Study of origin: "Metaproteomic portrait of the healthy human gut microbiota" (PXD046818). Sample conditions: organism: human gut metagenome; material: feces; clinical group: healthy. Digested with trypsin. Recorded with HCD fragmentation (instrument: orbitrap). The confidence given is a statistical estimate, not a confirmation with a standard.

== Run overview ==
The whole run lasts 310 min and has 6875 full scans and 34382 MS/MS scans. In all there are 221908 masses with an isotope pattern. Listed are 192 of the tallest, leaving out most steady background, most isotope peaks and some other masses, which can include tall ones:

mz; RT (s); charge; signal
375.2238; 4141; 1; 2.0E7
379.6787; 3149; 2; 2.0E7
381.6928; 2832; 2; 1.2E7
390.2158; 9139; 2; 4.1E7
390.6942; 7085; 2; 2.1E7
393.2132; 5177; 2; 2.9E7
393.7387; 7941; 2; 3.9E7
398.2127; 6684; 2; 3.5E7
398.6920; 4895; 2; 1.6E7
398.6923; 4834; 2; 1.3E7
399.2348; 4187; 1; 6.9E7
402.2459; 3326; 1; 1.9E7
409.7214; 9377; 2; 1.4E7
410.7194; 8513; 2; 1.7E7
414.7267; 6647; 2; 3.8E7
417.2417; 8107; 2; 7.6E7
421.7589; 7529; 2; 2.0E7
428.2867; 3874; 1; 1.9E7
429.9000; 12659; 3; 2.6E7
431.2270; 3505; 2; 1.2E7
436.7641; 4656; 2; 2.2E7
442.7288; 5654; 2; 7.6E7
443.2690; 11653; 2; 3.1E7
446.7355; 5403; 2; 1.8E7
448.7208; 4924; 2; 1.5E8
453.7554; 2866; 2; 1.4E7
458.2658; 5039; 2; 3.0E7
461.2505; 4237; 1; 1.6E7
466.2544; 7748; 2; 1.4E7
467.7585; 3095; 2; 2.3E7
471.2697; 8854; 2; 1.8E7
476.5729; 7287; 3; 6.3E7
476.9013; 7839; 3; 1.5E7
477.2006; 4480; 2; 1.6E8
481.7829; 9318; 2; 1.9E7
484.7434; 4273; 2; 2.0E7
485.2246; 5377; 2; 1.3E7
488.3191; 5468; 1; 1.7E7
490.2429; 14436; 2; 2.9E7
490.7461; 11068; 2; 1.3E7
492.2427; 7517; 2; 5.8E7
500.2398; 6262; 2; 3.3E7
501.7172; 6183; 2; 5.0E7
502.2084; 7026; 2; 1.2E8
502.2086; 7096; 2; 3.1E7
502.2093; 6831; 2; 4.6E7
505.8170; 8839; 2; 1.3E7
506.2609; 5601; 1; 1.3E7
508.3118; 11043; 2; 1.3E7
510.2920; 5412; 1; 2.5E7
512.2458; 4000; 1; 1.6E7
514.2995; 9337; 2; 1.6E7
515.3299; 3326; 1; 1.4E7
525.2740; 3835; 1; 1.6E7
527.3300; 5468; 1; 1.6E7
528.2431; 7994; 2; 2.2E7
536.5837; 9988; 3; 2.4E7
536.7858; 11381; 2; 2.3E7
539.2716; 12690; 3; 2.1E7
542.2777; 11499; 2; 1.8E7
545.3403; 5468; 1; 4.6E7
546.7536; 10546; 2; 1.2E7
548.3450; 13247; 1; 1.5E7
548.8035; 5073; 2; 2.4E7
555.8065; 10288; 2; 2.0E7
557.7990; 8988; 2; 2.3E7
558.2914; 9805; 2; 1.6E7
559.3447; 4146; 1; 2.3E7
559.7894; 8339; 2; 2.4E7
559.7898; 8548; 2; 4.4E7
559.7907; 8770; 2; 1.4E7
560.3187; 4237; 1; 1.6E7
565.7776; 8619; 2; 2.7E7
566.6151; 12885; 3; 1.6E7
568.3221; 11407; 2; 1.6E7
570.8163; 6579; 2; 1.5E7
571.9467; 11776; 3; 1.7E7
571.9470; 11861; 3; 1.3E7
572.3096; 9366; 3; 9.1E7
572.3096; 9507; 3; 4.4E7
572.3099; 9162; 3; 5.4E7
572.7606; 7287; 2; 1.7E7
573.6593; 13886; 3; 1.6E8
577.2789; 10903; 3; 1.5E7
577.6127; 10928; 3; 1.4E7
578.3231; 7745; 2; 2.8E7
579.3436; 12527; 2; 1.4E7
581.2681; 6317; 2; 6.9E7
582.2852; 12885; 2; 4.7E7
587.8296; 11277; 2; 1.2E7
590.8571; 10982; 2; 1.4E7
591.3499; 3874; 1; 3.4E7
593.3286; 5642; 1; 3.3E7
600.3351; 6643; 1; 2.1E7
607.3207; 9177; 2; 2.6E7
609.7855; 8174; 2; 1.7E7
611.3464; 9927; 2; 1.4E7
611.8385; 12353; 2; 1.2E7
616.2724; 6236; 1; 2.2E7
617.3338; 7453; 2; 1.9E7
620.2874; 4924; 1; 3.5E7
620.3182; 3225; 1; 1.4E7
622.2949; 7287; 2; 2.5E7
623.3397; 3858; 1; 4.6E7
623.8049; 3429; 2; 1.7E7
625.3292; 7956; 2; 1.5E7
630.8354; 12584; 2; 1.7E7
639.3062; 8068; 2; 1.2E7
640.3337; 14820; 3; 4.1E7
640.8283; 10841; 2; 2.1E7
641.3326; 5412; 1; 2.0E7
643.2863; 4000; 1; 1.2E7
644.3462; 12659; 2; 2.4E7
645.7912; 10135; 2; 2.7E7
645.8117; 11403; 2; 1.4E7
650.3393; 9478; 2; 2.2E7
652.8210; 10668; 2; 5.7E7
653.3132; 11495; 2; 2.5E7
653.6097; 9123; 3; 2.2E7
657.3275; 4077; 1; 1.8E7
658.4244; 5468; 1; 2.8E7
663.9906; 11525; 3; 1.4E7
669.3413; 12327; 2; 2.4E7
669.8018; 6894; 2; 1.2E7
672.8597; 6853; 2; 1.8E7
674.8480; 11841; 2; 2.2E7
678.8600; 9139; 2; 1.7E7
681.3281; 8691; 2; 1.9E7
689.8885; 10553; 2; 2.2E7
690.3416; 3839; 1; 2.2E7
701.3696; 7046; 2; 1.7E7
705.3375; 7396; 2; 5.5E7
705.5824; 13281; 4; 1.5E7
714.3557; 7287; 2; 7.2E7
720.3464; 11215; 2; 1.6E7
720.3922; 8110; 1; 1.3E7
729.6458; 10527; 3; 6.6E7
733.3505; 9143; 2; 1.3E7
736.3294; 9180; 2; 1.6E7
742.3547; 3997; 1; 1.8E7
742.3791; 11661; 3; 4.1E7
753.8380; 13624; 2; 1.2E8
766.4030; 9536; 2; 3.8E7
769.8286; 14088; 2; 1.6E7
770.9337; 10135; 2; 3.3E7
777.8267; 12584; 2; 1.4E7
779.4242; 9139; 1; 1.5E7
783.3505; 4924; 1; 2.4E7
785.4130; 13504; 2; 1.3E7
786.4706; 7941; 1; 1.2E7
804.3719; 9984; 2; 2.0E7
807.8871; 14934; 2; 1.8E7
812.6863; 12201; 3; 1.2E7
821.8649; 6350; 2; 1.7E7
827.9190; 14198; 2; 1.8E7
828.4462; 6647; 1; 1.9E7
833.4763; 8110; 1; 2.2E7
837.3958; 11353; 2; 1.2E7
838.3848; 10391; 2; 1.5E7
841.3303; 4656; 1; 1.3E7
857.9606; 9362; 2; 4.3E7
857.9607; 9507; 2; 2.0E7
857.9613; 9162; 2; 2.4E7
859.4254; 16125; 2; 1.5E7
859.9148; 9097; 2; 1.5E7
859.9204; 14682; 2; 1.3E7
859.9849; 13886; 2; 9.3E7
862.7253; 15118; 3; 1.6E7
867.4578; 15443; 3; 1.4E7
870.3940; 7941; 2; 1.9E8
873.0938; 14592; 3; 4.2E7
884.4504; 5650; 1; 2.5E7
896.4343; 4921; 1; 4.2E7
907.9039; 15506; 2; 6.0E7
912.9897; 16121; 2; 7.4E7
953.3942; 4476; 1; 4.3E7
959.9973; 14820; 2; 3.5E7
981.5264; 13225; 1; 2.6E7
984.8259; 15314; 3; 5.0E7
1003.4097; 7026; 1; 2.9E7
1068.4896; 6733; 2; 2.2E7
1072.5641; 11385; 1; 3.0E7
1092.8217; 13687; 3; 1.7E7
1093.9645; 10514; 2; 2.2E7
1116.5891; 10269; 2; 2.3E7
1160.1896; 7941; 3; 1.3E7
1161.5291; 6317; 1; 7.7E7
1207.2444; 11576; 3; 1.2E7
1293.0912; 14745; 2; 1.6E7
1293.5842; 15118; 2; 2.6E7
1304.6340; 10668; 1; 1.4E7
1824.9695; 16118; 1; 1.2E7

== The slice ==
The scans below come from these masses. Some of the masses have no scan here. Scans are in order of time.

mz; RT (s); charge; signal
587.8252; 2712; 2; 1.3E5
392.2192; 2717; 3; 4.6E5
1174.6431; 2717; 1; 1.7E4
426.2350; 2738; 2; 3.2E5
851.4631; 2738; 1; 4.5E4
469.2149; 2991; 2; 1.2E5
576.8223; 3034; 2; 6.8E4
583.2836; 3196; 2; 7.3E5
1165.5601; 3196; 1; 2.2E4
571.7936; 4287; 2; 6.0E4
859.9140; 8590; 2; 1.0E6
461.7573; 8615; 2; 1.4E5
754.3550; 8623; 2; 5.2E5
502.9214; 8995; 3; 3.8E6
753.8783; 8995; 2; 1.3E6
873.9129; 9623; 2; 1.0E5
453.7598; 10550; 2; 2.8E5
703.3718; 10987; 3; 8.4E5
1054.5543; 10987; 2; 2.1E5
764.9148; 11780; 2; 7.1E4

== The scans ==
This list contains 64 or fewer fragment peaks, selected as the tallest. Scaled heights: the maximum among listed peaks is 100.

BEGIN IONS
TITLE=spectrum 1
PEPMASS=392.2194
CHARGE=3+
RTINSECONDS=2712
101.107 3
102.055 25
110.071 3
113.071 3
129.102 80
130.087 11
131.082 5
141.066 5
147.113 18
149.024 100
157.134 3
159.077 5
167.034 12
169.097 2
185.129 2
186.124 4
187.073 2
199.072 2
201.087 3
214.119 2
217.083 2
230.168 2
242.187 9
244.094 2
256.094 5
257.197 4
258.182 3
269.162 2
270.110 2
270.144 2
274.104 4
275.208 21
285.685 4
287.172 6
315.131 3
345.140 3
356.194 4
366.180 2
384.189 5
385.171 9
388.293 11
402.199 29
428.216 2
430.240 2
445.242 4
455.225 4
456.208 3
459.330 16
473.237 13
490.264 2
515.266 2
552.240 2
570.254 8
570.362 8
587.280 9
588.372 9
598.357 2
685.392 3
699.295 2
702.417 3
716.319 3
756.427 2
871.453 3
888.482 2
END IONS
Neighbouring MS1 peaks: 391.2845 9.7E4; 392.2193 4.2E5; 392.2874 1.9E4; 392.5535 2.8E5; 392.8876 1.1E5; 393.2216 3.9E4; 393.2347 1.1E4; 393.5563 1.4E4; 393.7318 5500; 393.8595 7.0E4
Sequence: KGTDANEALKK [very high, 99%]
Peak annotations:
101.107 → a1
102.055 → imm. E
129.102 → y1-H2O
130.087 → y1-NH3
131.082 → int(GT-CO)
141.066 → int(GT-H2O)
147.113 → y1
157.134 → int(AL-CO)
159.077 → int(GT)
169.097 → b2-NH3
185.129 → int(AL)
186.124 → b2
187.073 → int(DA)
199.072 → int(TD-H2O)
201.087 → int(EA)
217.083 → int(TD)
230.168 → y4++
242.187 → int(LK)
244.094 → int(NE)
256.094 → int(GTD-H2O)
257.197 → y2-H2O
258.182 → y2-NH3
269.162 → b3-H2O
270.144 → b3-NH3
274.104 → int(GTD)
275.208 → y2
285.685 → y5-H2O++
287.172 → b3
315.131 → int(ANE)
345.140 → int(GTDA)
384.189 → b4-H2O
385.171 → b4-NH3
388.293 → y3
402.199 → b4
428.216 → int(NEAL)
445.242 → a5
455.225 → b5-H2O
456.208 → b5-NH3
459.330 → y4
473.237 → b5
515.266 → y10-NH3++
570.254 → b6-NH3
570.362 → y5-H2O
587.280 → b6
588.372 → y5
685.392 → y6-NH3
699.295 → b7-NH3
702.417 → y6
716.319 → b7
756.427 → y7-NH3
871.453 → y8-NH3
888.482 → y8

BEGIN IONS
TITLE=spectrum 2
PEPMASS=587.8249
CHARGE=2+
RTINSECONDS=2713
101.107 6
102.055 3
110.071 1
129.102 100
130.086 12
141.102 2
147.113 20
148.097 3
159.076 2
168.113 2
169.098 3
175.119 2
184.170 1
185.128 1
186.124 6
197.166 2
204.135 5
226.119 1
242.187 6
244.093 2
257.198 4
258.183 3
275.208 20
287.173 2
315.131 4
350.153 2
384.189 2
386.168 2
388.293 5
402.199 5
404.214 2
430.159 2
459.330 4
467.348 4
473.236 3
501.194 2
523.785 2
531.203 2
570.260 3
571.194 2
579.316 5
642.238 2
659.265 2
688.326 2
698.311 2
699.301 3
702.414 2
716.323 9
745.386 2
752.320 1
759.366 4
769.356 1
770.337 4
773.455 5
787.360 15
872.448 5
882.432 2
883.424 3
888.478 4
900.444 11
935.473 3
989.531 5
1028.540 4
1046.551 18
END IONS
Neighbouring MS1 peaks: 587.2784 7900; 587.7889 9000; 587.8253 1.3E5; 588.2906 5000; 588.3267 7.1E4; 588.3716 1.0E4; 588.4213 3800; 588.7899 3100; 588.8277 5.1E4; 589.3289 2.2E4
Same neutral mass as scan 1, in a different charge state and at about the same time. Shared peaks include scan 1's b5, b7, y1, y2, y3, y4, y6 and y8.
Sequence: KGTDANEALKK [very high, 99%]
Peak annotations:
101.107 → a1
102.055 → imm. E
129.102 → y1-H2O
130.086 → y1-NH3
147.113 → y1
159.076 → int(GT)
168.113 → b2-H2O
169.098 → b2-NH3
185.128 → int(AL)
186.124 → b2
242.187 → int(LK)
244.093 → int(NE)
257.198 → y2-H2O
258.183 → y2-NH3
275.208 → y2
287.173 → b3
315.131 → int(ANE)
350.153 → b7-NH3++
384.189 → b4-H2O
386.168 → int(ANEA)
388.293 → y3
402.199 → b4
430.159 → int(DANE)
459.330 → y4
473.236 → b5
579.316 → p-NH3++
688.326 → a7
698.311 → b7-H2O
699.301 → b7-NH3
702.414 → y6
716.323 → b7
759.366 → a8
769.356 → b8-H2O
770.337 → b8-NH3
773.455 → y7
787.360 → b8
872.448 → a9
882.432 → b9-H2O
883.424 → b9-NH3
888.478 → y8
900.444 → b9
989.531 → y9
1028.540 → b10
1046.551 → y10

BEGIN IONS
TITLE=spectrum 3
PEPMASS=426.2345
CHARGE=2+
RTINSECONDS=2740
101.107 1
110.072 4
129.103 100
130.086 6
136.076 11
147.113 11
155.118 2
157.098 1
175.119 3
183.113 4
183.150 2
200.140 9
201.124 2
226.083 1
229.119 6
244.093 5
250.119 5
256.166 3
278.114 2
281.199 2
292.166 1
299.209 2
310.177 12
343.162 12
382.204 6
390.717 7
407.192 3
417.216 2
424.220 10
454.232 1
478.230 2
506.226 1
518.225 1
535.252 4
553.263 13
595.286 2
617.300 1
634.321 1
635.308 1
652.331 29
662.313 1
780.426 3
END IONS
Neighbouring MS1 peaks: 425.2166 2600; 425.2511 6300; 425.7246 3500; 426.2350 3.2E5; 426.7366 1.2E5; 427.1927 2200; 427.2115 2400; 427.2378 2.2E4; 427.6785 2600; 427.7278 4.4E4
Sequence: AKVENYK [very high, 99%]
Peak annotations:
101.107 → imm. K
129.103 → y1-H2O
130.086 → y1-NH3
136.076 → imm. Y
147.113 → y1
183.113 → b2-NH3
200.140 → b2
201.124 → int(VE-CO)
226.083 → int(EN-H2O)
229.119 → int(VE)
244.093 → int(EN)
250.119 → int(NY-CO)
278.114 → int(NY)
281.199 → b3-H2O
292.166 → y2-H2O
299.209 → b3
310.177 → y2
343.162 → int(VEN)
382.204 → y6-NH3++
390.717 → y6++
407.192 → y3-NH3
424.220 → y3
506.226 → int(VENY)
535.252 → y4-H2O
553.263 → y4
634.321 → y5-H2O
635.308 → y5-NH3
652.331 → y5
780.426 → y6

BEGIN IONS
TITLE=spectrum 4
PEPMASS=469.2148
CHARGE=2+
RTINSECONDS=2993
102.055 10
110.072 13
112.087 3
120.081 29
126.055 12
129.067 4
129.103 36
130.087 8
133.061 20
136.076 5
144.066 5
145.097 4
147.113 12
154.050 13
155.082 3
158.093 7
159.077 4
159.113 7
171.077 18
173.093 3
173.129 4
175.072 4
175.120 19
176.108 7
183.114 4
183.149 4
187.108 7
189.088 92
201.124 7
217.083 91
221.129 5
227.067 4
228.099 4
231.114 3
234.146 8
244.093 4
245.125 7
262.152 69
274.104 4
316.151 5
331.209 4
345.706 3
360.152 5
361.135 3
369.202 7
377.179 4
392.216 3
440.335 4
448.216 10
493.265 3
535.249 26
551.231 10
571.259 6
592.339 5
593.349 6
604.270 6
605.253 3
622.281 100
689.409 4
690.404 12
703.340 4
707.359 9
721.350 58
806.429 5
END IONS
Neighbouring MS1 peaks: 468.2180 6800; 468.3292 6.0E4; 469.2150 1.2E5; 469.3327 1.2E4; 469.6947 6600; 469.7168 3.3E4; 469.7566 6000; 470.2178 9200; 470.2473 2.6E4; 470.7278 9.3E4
Sequence: SEVSSADSR [very high, 99%]
Peak annotations:
102.055 → imm. E
112.087 → imm. R-NH3
158.093 → y1-NH3
159.077 → int(SA)
159.113 → int(VS-CO)
175.072 → int(SS)
175.120 → y1
187.108 → int(VS)
189.088 → a2
217.083 → b2
245.125 → y2-NH3
262.152 → y2
274.104 → int(SAD)
316.151 → b3
360.152 → y3-NH3
361.135 → int(SSAD)
377.179 → y3
448.216 → y4
535.249 → y5
604.270 → y6-H2O
605.253 → y6-NH3
622.281 → y6
703.340 → y7-H2O
721.350 → y7
Probably mixed in: KVDVTGTSK [z=2] - y1 147.113, y2 234.146, y4 392.216, y5 493.265, y7 707.359, y8 806.429

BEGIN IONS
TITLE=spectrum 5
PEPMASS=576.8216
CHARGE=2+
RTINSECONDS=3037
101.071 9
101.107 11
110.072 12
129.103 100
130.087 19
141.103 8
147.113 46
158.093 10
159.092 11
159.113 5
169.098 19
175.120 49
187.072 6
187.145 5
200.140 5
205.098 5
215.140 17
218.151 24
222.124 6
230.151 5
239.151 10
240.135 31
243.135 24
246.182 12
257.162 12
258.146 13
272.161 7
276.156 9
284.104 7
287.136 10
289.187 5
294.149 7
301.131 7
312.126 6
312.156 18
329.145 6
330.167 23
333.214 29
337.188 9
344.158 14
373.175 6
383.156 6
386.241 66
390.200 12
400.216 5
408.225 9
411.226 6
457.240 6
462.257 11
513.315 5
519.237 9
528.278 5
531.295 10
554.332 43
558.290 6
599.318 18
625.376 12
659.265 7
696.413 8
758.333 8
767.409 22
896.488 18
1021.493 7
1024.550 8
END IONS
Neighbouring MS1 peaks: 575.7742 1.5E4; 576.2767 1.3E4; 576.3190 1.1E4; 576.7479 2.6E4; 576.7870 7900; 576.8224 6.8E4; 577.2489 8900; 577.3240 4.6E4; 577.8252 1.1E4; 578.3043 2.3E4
Sequence: KQEAAAPAPAAK [very high, 99%]
Peak annotations:
101.071 → imm. Q
101.107 → a1
129.103 → y1-H2O
130.087 → y1-NH3
147.113 → y1
200.140 → y2-H2O
218.151 → y2
239.151 → b2-H2O
240.135 → b2-NH3
257.162 → b2
272.161 → y3-NH3
289.187 → y3
329.145 → int(QEA)
337.188 → int(APAP)
386.241 → y4
408.225 → int(PAPAA)
457.240 → b4
528.278 → b5
554.332 → y6
599.318 → b6
625.376 → y7
696.413 → y8
767.409 → b8
896.488 → y10
1024.550 → y11

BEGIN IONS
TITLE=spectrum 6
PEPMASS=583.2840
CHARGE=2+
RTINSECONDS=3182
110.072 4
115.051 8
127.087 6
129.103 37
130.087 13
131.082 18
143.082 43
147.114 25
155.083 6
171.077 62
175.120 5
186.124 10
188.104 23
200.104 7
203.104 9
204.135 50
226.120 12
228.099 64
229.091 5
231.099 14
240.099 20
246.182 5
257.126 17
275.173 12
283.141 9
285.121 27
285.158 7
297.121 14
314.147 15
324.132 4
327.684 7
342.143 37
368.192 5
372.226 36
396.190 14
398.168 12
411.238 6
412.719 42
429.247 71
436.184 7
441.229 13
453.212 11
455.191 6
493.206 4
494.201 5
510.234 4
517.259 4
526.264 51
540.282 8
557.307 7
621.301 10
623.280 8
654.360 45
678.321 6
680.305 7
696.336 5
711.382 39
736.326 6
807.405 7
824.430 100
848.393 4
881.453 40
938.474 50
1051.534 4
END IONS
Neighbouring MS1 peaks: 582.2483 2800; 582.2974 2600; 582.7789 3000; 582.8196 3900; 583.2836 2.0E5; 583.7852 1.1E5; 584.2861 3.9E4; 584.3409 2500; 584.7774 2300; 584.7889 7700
Sequence: GGP(ox)GGP(ox)GPQGPAGK [high, 90%]
Peak annotations:
115.051 → b2
127.087 → int(GP-CO)
129.103 → y1-H2O
130.087 → y1-NH3
143.082 → int(GP(ox)-CO)
147.114 → y1
155.083 → int(GP)
171.077 → int(GP(ox))
186.124 → y2-H2O
200.104 → a3
204.135 → y2
226.120 → int(PQ)
228.099 → b3
257.126 → a4
275.173 → y3
283.141 → int(GPQ)
285.121 → b4
314.147 → a5
324.132 → b5-H2O
327.684 → y7++
342.143 → b5
372.226 → y4
396.190 → int(P(ox)GPQ)
398.168 → int(P(ox)GGP(ox)G)
412.719 → y9++
429.247 → y5
441.229 → y10++
453.212 → int(P(ox)GPQG)
455.191 → b6
494.201 → b7-H2O
526.264 → y12++
540.282 → y6-NH3
557.307 → y6
654.360 → y7
711.382 → y8
807.405 → y9-NH3
824.430 → y9
881.453 → y10
938.474 → y11

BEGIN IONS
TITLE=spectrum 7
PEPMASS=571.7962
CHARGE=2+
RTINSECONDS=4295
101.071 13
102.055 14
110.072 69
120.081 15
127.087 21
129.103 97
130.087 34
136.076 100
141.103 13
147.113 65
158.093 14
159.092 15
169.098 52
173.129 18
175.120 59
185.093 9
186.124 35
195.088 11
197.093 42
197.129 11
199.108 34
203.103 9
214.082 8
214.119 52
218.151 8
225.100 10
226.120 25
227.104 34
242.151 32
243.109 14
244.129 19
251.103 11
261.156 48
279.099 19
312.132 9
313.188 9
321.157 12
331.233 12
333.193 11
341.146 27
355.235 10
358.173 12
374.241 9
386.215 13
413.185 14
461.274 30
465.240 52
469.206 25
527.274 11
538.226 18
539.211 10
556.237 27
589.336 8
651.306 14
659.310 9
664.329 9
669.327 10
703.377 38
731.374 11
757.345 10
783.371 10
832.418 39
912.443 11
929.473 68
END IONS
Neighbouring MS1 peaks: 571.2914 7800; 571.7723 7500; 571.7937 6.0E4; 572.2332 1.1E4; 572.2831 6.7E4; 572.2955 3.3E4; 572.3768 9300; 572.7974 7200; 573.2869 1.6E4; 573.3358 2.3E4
Sequence: VNPENQSINK [very high, 99%]
Peak annotations:
101.071 → imm. Q
102.055 → imm. E
129.103 → y1-H2O
130.087 → y1-NH3
147.113 → y1
186.124 → a2
197.093 → b2-NH3
214.119 → b2
244.129 → y2-NH3
261.156 → y2
341.146 → int(NPE)
374.241 → y3
461.274 → y4
465.240 → y8++
469.206 → int(PENQ)
556.237 → int(PENQS)
589.336 → y5
669.327 → int(PENQSI)
703.377 → y6
832.418 → y7
912.443 → y8-NH3
929.473 → y8

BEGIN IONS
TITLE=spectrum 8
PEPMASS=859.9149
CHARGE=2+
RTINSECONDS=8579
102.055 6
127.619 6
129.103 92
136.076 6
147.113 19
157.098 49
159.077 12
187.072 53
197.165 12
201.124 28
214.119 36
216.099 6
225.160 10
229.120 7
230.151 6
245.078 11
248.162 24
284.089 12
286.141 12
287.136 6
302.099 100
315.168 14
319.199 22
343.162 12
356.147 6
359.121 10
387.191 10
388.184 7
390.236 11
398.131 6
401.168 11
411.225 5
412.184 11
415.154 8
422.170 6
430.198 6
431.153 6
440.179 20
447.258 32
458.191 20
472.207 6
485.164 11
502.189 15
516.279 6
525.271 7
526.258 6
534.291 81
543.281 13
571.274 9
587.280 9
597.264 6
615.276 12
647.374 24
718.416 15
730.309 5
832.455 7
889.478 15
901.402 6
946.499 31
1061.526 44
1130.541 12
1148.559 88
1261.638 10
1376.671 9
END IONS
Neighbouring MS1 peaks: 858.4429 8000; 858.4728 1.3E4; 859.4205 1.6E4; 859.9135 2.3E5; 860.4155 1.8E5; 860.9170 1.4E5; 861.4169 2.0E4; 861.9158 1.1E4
Sequence: GVGEDISDGGNAISGAATK [very high, 99%]
Peak annotations:
102.055 → imm. E
129.103 → a2
147.113 → y1
157.098 → b2
159.077 → int(GE-CO)
187.072 → int(GE)
201.124 → int(IS)
214.119 → b3
216.099 → int(SGA)
229.120 → int(DI)
230.151 → y2-H2O
245.078 → int(ED)
248.162 → y2
284.089 → int(GED-H2O)
286.141 → int(VGE)
287.136 → int(SGAA)
302.099 → int(GED)
315.168 → a4
319.199 → y3
343.162 → b4
390.236 → y4
401.168 → int(VGED)
430.198 → a5
440.179 → b5-H2O
447.258 → y5
458.191 → b5
516.279 → y6-H2O
534.291 → y6
543.281 → a6
571.274 → b6
647.374 → y7
718.416 → y8
832.455 → y9
889.478 → y10
946.499 → y11
1061.526 → y12
1130.541 → y13-H2O
1148.559 → y13
1261.638 → y14
1376.671 → y15

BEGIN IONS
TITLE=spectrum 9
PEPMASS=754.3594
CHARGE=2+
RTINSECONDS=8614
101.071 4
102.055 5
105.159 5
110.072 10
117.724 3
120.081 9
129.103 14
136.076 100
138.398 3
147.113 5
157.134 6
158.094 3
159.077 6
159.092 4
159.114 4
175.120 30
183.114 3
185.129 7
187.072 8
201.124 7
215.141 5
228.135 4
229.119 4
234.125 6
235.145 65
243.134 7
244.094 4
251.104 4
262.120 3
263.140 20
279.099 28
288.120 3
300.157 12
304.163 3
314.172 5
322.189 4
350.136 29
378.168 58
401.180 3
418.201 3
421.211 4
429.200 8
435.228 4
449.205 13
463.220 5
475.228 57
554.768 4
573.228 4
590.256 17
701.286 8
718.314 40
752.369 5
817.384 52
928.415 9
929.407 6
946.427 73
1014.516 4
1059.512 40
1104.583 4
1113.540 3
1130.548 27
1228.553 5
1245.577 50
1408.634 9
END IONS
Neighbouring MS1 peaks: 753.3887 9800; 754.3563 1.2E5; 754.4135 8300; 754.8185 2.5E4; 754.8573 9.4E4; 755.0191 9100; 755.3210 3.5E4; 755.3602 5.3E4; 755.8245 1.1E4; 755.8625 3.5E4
Sequence: no confident match

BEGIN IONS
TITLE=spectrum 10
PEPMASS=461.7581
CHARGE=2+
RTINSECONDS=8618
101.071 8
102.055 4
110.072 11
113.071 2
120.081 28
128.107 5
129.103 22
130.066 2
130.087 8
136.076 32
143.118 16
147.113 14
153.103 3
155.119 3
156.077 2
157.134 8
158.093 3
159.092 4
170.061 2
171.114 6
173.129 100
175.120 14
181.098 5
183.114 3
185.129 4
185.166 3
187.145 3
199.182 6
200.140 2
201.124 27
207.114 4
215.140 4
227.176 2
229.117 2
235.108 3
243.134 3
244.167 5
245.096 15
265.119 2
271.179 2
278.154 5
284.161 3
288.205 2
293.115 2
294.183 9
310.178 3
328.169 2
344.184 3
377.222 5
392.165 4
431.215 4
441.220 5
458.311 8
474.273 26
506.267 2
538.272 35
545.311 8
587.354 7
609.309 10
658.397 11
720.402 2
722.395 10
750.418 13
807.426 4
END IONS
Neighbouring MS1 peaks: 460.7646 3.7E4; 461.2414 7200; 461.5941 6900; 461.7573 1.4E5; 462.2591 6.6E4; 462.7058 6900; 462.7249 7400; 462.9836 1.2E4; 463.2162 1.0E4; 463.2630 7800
Sequence: TVLAPM(ox)FK [very high, 99%]
Peak annotations:
120.081 → imm. F
129.103 → y1-H2O
130.087 → y1-NH3
147.113 → y1
157.134 → int(LA-CO)
173.129 → a2
183.114 → b2-H2O
185.129 → int(LA)
201.124 → b2
245.096 → int(PM(ox))
294.183 → y2
377.222 → y3-CH4SO
392.165 → int(PM(ox)F)
441.220 → y3
474.273 → y4-CH4SO
538.272 → y4
545.311 → y5-CH4SO
609.309 → y5
658.397 → y6-CH4SO
722.395 → y6

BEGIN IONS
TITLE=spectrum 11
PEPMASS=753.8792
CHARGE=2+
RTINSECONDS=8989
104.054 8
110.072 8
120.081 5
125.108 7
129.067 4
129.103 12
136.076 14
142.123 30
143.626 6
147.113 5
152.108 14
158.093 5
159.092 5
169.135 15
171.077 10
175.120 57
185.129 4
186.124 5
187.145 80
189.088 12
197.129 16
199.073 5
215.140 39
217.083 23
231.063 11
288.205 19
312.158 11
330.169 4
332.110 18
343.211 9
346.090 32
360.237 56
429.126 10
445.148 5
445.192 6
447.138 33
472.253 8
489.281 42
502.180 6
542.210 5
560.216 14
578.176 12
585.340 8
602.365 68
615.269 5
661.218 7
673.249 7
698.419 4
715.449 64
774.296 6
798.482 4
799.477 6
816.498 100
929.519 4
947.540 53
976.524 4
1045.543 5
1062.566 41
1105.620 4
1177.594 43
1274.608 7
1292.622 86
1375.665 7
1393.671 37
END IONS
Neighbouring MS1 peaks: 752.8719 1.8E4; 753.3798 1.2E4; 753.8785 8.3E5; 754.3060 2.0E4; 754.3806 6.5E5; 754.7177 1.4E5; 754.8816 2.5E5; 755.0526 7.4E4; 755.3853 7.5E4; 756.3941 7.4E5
Sequence: LTDDDMTIIEGKR [very high, 99%]
Peak annotations:
104.054 → imm. M
158.093 → y1-NH3
175.120 → y1
186.124 → int(GK)
187.145 → a2
189.088 → int(TD-CO)
197.129 → b2-H2O
199.073 → int(TD-H2O)
215.140 → b2
217.083 → int(TD)
231.063 → int(DD)
312.158 → b3-H2O
330.169 → b3
332.110 → int(TDD)
343.211 → y3-NH3
346.090 → int(DDD)
360.237 → y3
445.192 → b4
447.138 → int(TDDD)
472.253 → y4-NH3
489.281 → y4
542.210 → b5-H2O
585.340 → y5-NH3
602.365 → y5
673.249 → b6-H2O
698.419 → y6-NH3
715.449 → y6
774.296 → b7-H2O
798.482 → y7-H2O
799.477 → y7-NH3
816.498 → y7
947.540 → y8
1045.543 → y9-NH3
1062.566 → y9
1177.594 → y10
1274.608 → y11-H2O
1292.622 → y11
1375.665 → y12-H2O
1393.671 → y12

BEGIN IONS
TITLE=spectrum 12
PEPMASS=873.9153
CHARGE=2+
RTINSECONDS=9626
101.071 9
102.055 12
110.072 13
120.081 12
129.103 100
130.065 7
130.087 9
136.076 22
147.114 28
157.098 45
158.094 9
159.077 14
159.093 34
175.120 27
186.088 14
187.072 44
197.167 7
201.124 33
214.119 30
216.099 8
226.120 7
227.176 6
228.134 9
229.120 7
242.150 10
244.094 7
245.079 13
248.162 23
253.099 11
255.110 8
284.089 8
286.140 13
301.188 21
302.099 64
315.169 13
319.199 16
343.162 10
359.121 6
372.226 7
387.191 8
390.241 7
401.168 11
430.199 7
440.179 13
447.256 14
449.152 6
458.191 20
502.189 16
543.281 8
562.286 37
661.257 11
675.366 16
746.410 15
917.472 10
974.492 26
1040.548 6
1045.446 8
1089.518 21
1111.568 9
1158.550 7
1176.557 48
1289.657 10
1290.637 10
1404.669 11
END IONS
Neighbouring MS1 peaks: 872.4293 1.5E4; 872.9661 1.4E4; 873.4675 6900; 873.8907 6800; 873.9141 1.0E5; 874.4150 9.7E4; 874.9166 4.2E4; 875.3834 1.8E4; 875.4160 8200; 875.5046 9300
Relative to scan 8, the neutral mass is about 28.00 Da heavier. Shared peaks include that scan's b3, b4, b5, y1, y2, y3, y4 and y5. Shifted by that mass: that scan's y6 to 562.286, y7 to 675.366, y8 to 746.410, y10 to 917.472, y11 to 974.492.
Sequence: GVGEDISDGGNAIS(fo)GAATK [high, 90%]
Peak annotations:
102.055 → imm. E
129.103 → a2
130.087 → y1-NH3
147.114 → y1
157.098 → b2
158.094 → int(NA-CO)
159.077 → int(GE-CO)
186.088 → int(NA)
187.072 → int(GE)
201.124 → int(IS)
214.119 → b3
229.120 → int(DI)
244.094 → int(S(fo)GA)
245.079 → int(ED)
248.162 → y2
284.089 → int(GED-H2O)
286.140 → int(VGE)
301.188 → y3-H2O
302.099 → int(GED)
315.169 → a4
319.199 → y3
343.162 → b4
372.226 → y4-H2O
390.241 → y4
401.168 → int(VGED)
440.179 → b5-H2O
447.256 → y5
458.191 → b5
562.286 → y6
675.366 → y7
746.410 → y8
917.472 → y10
974.492 → y11
1089.518 → y12
1158.550 → y13-H2O
1176.557 → y13
1404.669 → y15

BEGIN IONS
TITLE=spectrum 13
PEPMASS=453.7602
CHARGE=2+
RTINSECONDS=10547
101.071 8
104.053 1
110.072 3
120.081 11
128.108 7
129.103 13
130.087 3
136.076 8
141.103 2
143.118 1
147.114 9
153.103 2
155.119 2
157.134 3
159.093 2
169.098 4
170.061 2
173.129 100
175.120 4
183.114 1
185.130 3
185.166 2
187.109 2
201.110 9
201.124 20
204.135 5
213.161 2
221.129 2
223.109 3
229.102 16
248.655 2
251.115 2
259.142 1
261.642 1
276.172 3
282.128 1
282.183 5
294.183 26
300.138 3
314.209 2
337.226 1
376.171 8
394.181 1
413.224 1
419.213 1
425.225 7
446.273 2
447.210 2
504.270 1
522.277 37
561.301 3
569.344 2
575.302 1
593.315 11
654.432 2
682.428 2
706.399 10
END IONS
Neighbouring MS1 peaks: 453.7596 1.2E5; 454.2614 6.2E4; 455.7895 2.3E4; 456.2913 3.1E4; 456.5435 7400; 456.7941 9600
Compared with scan 10, this peptide measures about 16.00 Da lighter. Shared peaks include scan 10's b2, y1 and y2. Shifted by that mass: scan 10's y3 to 425.225, y4 to 522.277, y5 to 593.315, y6 to 706.399.
Sequence: TVLAPMFK [very high, 99%]
Peak annotations:
104.053 → imm. M
120.081 → imm. F
129.103 → y1-H2O
130.087 → y1-NH3
141.103 → int(AP-CO)
147.114 → y1
157.134 → int(LA-CO)
169.098 → int(AP)
173.129 → a2
183.114 → b2-H2O
185.130 → int(LA)
185.166 → int(VL-CO)
201.124 → b2
213.161 → int(VL)
229.102 → int(PM)
261.642 → y4++
276.172 → y2-H2O
282.183 → int(LAP)
294.183 → y2
300.138 → int(APM)
314.209 → b3
376.171 → int(PMF)
413.224 → int(LAPM)
425.225 → y3
447.210 → int(APMF)
504.270 → y4-H2O
522.277 → y4
593.315 → y5
706.399 → y6

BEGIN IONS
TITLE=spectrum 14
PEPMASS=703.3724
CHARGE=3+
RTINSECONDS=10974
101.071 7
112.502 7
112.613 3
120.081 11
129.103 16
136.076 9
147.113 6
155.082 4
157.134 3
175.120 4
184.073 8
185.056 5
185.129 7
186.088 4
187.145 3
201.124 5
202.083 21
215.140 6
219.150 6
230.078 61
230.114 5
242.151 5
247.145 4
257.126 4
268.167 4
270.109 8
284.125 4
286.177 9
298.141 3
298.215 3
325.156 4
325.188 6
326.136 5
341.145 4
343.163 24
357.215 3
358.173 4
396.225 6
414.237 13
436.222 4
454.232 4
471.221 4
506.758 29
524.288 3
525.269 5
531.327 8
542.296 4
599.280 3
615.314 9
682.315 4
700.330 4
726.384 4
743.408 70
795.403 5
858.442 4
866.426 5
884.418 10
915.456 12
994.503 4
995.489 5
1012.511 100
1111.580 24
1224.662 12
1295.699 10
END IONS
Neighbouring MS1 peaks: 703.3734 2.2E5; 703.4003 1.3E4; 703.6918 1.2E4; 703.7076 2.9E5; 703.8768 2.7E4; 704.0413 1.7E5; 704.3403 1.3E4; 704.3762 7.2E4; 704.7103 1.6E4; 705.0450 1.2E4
Sequence: NDLQGATLAIVPGDPDRVEK [very high, 99%]
Peak annotations:
101.071 → imm. Q
129.103 → y1-H2O
147.113 → y1
155.082 → int(PG)
157.134 → int(LA-CO)
185.129 → int(LA)
186.088 → int(QG)
187.145 → int(TL-CO)
202.083 → a2
215.140 → int(TL)
230.078 → b2
230.114 → int(GAT)
242.151 → int(LQ)
257.126 → int(QGA)
268.167 → int(ATL-H2O)
270.109 → int(PGD)
286.177 → int(ATL)
298.215 → int(LAI)
326.136 → b3-NH3
343.163 → b3
357.215 → y3-H2O
358.173 → int(QGAT)
471.221 → b4
506.758 → y9++
531.327 → y4
599.280 → b6
682.315 → b7-H2O
700.330 → b7
726.384 → y6-NH3
743.408 → y6
795.403 → b8-H2O
858.442 → y7
915.456 → y8
994.503 → y9-H2O
995.489 → y9-NH3
1012.511 → y9
1111.580 → y10
1224.662 → y11
1295.699 → y12

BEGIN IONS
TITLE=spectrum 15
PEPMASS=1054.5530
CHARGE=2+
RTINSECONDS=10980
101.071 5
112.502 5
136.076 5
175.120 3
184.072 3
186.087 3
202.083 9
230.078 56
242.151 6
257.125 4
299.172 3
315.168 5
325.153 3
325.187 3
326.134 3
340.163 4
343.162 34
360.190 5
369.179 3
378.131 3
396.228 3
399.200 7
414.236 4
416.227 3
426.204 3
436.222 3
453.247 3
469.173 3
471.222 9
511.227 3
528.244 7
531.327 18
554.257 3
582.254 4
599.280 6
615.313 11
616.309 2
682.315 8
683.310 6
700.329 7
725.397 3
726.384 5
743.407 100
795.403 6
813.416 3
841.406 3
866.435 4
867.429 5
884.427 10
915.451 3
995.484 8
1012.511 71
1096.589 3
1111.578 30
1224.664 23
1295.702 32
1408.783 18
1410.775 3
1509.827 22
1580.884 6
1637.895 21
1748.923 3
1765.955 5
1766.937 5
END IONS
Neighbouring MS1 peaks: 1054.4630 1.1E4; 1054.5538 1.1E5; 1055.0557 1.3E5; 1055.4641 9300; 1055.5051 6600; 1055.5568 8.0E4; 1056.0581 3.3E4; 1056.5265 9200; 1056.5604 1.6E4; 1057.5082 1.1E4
Same neutral mass as scan 14, at another charge and at about the same time. Shared peaks include scan 14's b7, y4, y6, y8, y9, y10, y11 and y12.
Sequence: NDLQGATLAIVPGDPDRVEK [very high, 99%]
Peak annotations:
101.071 → imm. Q
186.087 → int(QG)
202.083 → a2
230.078 → b2
242.151 → int(LQ)
257.125 → int(QGA)
299.172 → int(LQG)
315.168 → a3
325.153 → b3-H2O
326.134 → b3-NH3
343.162 → b3
369.179 → int(VPGD)
471.222 → b4
528.244 → b5
531.327 → y4
582.254 → b6-NH3
599.280 → b6
682.315 → b7-H2O
700.329 → b7
725.397 → y6-H2O
726.384 → y6-NH3
743.407 → y6
795.403 → b8-H2O
813.416 → b8
841.406 → y7-NH3
866.435 → b9-H2O
915.451 → y8
995.484 → y9-NH3
1012.511 → y9
1111.578 → y10
1224.664 → y11
1295.702 → y12
1408.783 → y13
1509.827 → y14
1580.884 → y15
1637.895 → y16
1748.923 → y17-NH3
1765.955 → y17

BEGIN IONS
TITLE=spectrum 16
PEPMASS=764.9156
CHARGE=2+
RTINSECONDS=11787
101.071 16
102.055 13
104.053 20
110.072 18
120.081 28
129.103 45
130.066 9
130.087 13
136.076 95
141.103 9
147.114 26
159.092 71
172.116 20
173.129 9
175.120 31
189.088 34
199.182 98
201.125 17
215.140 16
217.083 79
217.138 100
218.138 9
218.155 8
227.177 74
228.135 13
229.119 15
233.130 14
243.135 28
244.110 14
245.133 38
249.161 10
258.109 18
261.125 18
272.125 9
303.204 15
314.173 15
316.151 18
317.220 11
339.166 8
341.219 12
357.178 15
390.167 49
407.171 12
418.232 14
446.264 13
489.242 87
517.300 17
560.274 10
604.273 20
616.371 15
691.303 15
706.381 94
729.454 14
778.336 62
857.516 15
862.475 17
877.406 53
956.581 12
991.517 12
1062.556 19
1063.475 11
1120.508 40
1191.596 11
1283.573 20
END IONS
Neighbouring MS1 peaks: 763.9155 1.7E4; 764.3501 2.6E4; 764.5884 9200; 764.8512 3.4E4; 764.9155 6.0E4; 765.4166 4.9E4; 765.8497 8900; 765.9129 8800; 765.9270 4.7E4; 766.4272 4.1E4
Sequence: SEVEQVQLVVDGVK [very high, 99%]
Peak annotations:
101.071 → imm. Q
102.055 → imm. E
129.103 → y1-H2O
130.087 → y1-NH3
147.114 → y1
189.088 → a2
217.083 → b2
303.204 → y3
316.151 → b3
418.232 → y4
517.300 → y5
616.371 → y6
729.454 → y7
857.516 → y8
956.581 → y9

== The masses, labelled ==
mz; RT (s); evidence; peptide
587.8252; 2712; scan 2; KGTDANEALKK
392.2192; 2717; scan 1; KGTDANEALKK
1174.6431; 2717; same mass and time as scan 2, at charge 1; KGTDANEALKK
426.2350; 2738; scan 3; AKVENYK
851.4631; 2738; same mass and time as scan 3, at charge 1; AKVENYK
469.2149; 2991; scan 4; SEVSSADSR
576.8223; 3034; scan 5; KQEAAAPAPAAK
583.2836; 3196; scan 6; GGP(ox)GGP(ox)GPQGPAGK
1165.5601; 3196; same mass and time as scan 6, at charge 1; GGP(ox)GGP(ox)GPQGPAGK
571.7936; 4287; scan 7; VNPENQSINK
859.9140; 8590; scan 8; GVGEDISDGGNAISGAATK
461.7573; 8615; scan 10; TVLAPM(ox)FK
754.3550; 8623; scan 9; unlabelled
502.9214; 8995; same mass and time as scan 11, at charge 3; LTDDDMTIIEGKR
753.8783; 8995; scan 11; LTDDDMTIIEGKR
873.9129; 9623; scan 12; GVGEDISDGGNAIS(fo)GAATK
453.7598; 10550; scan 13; TVLAPMFK
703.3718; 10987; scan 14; NDLQGATLAIVPGDPDRVEK
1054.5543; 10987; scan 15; NDLQGATLAIVPGDPDRVEK
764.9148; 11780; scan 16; SEVEQVQLVVDGVK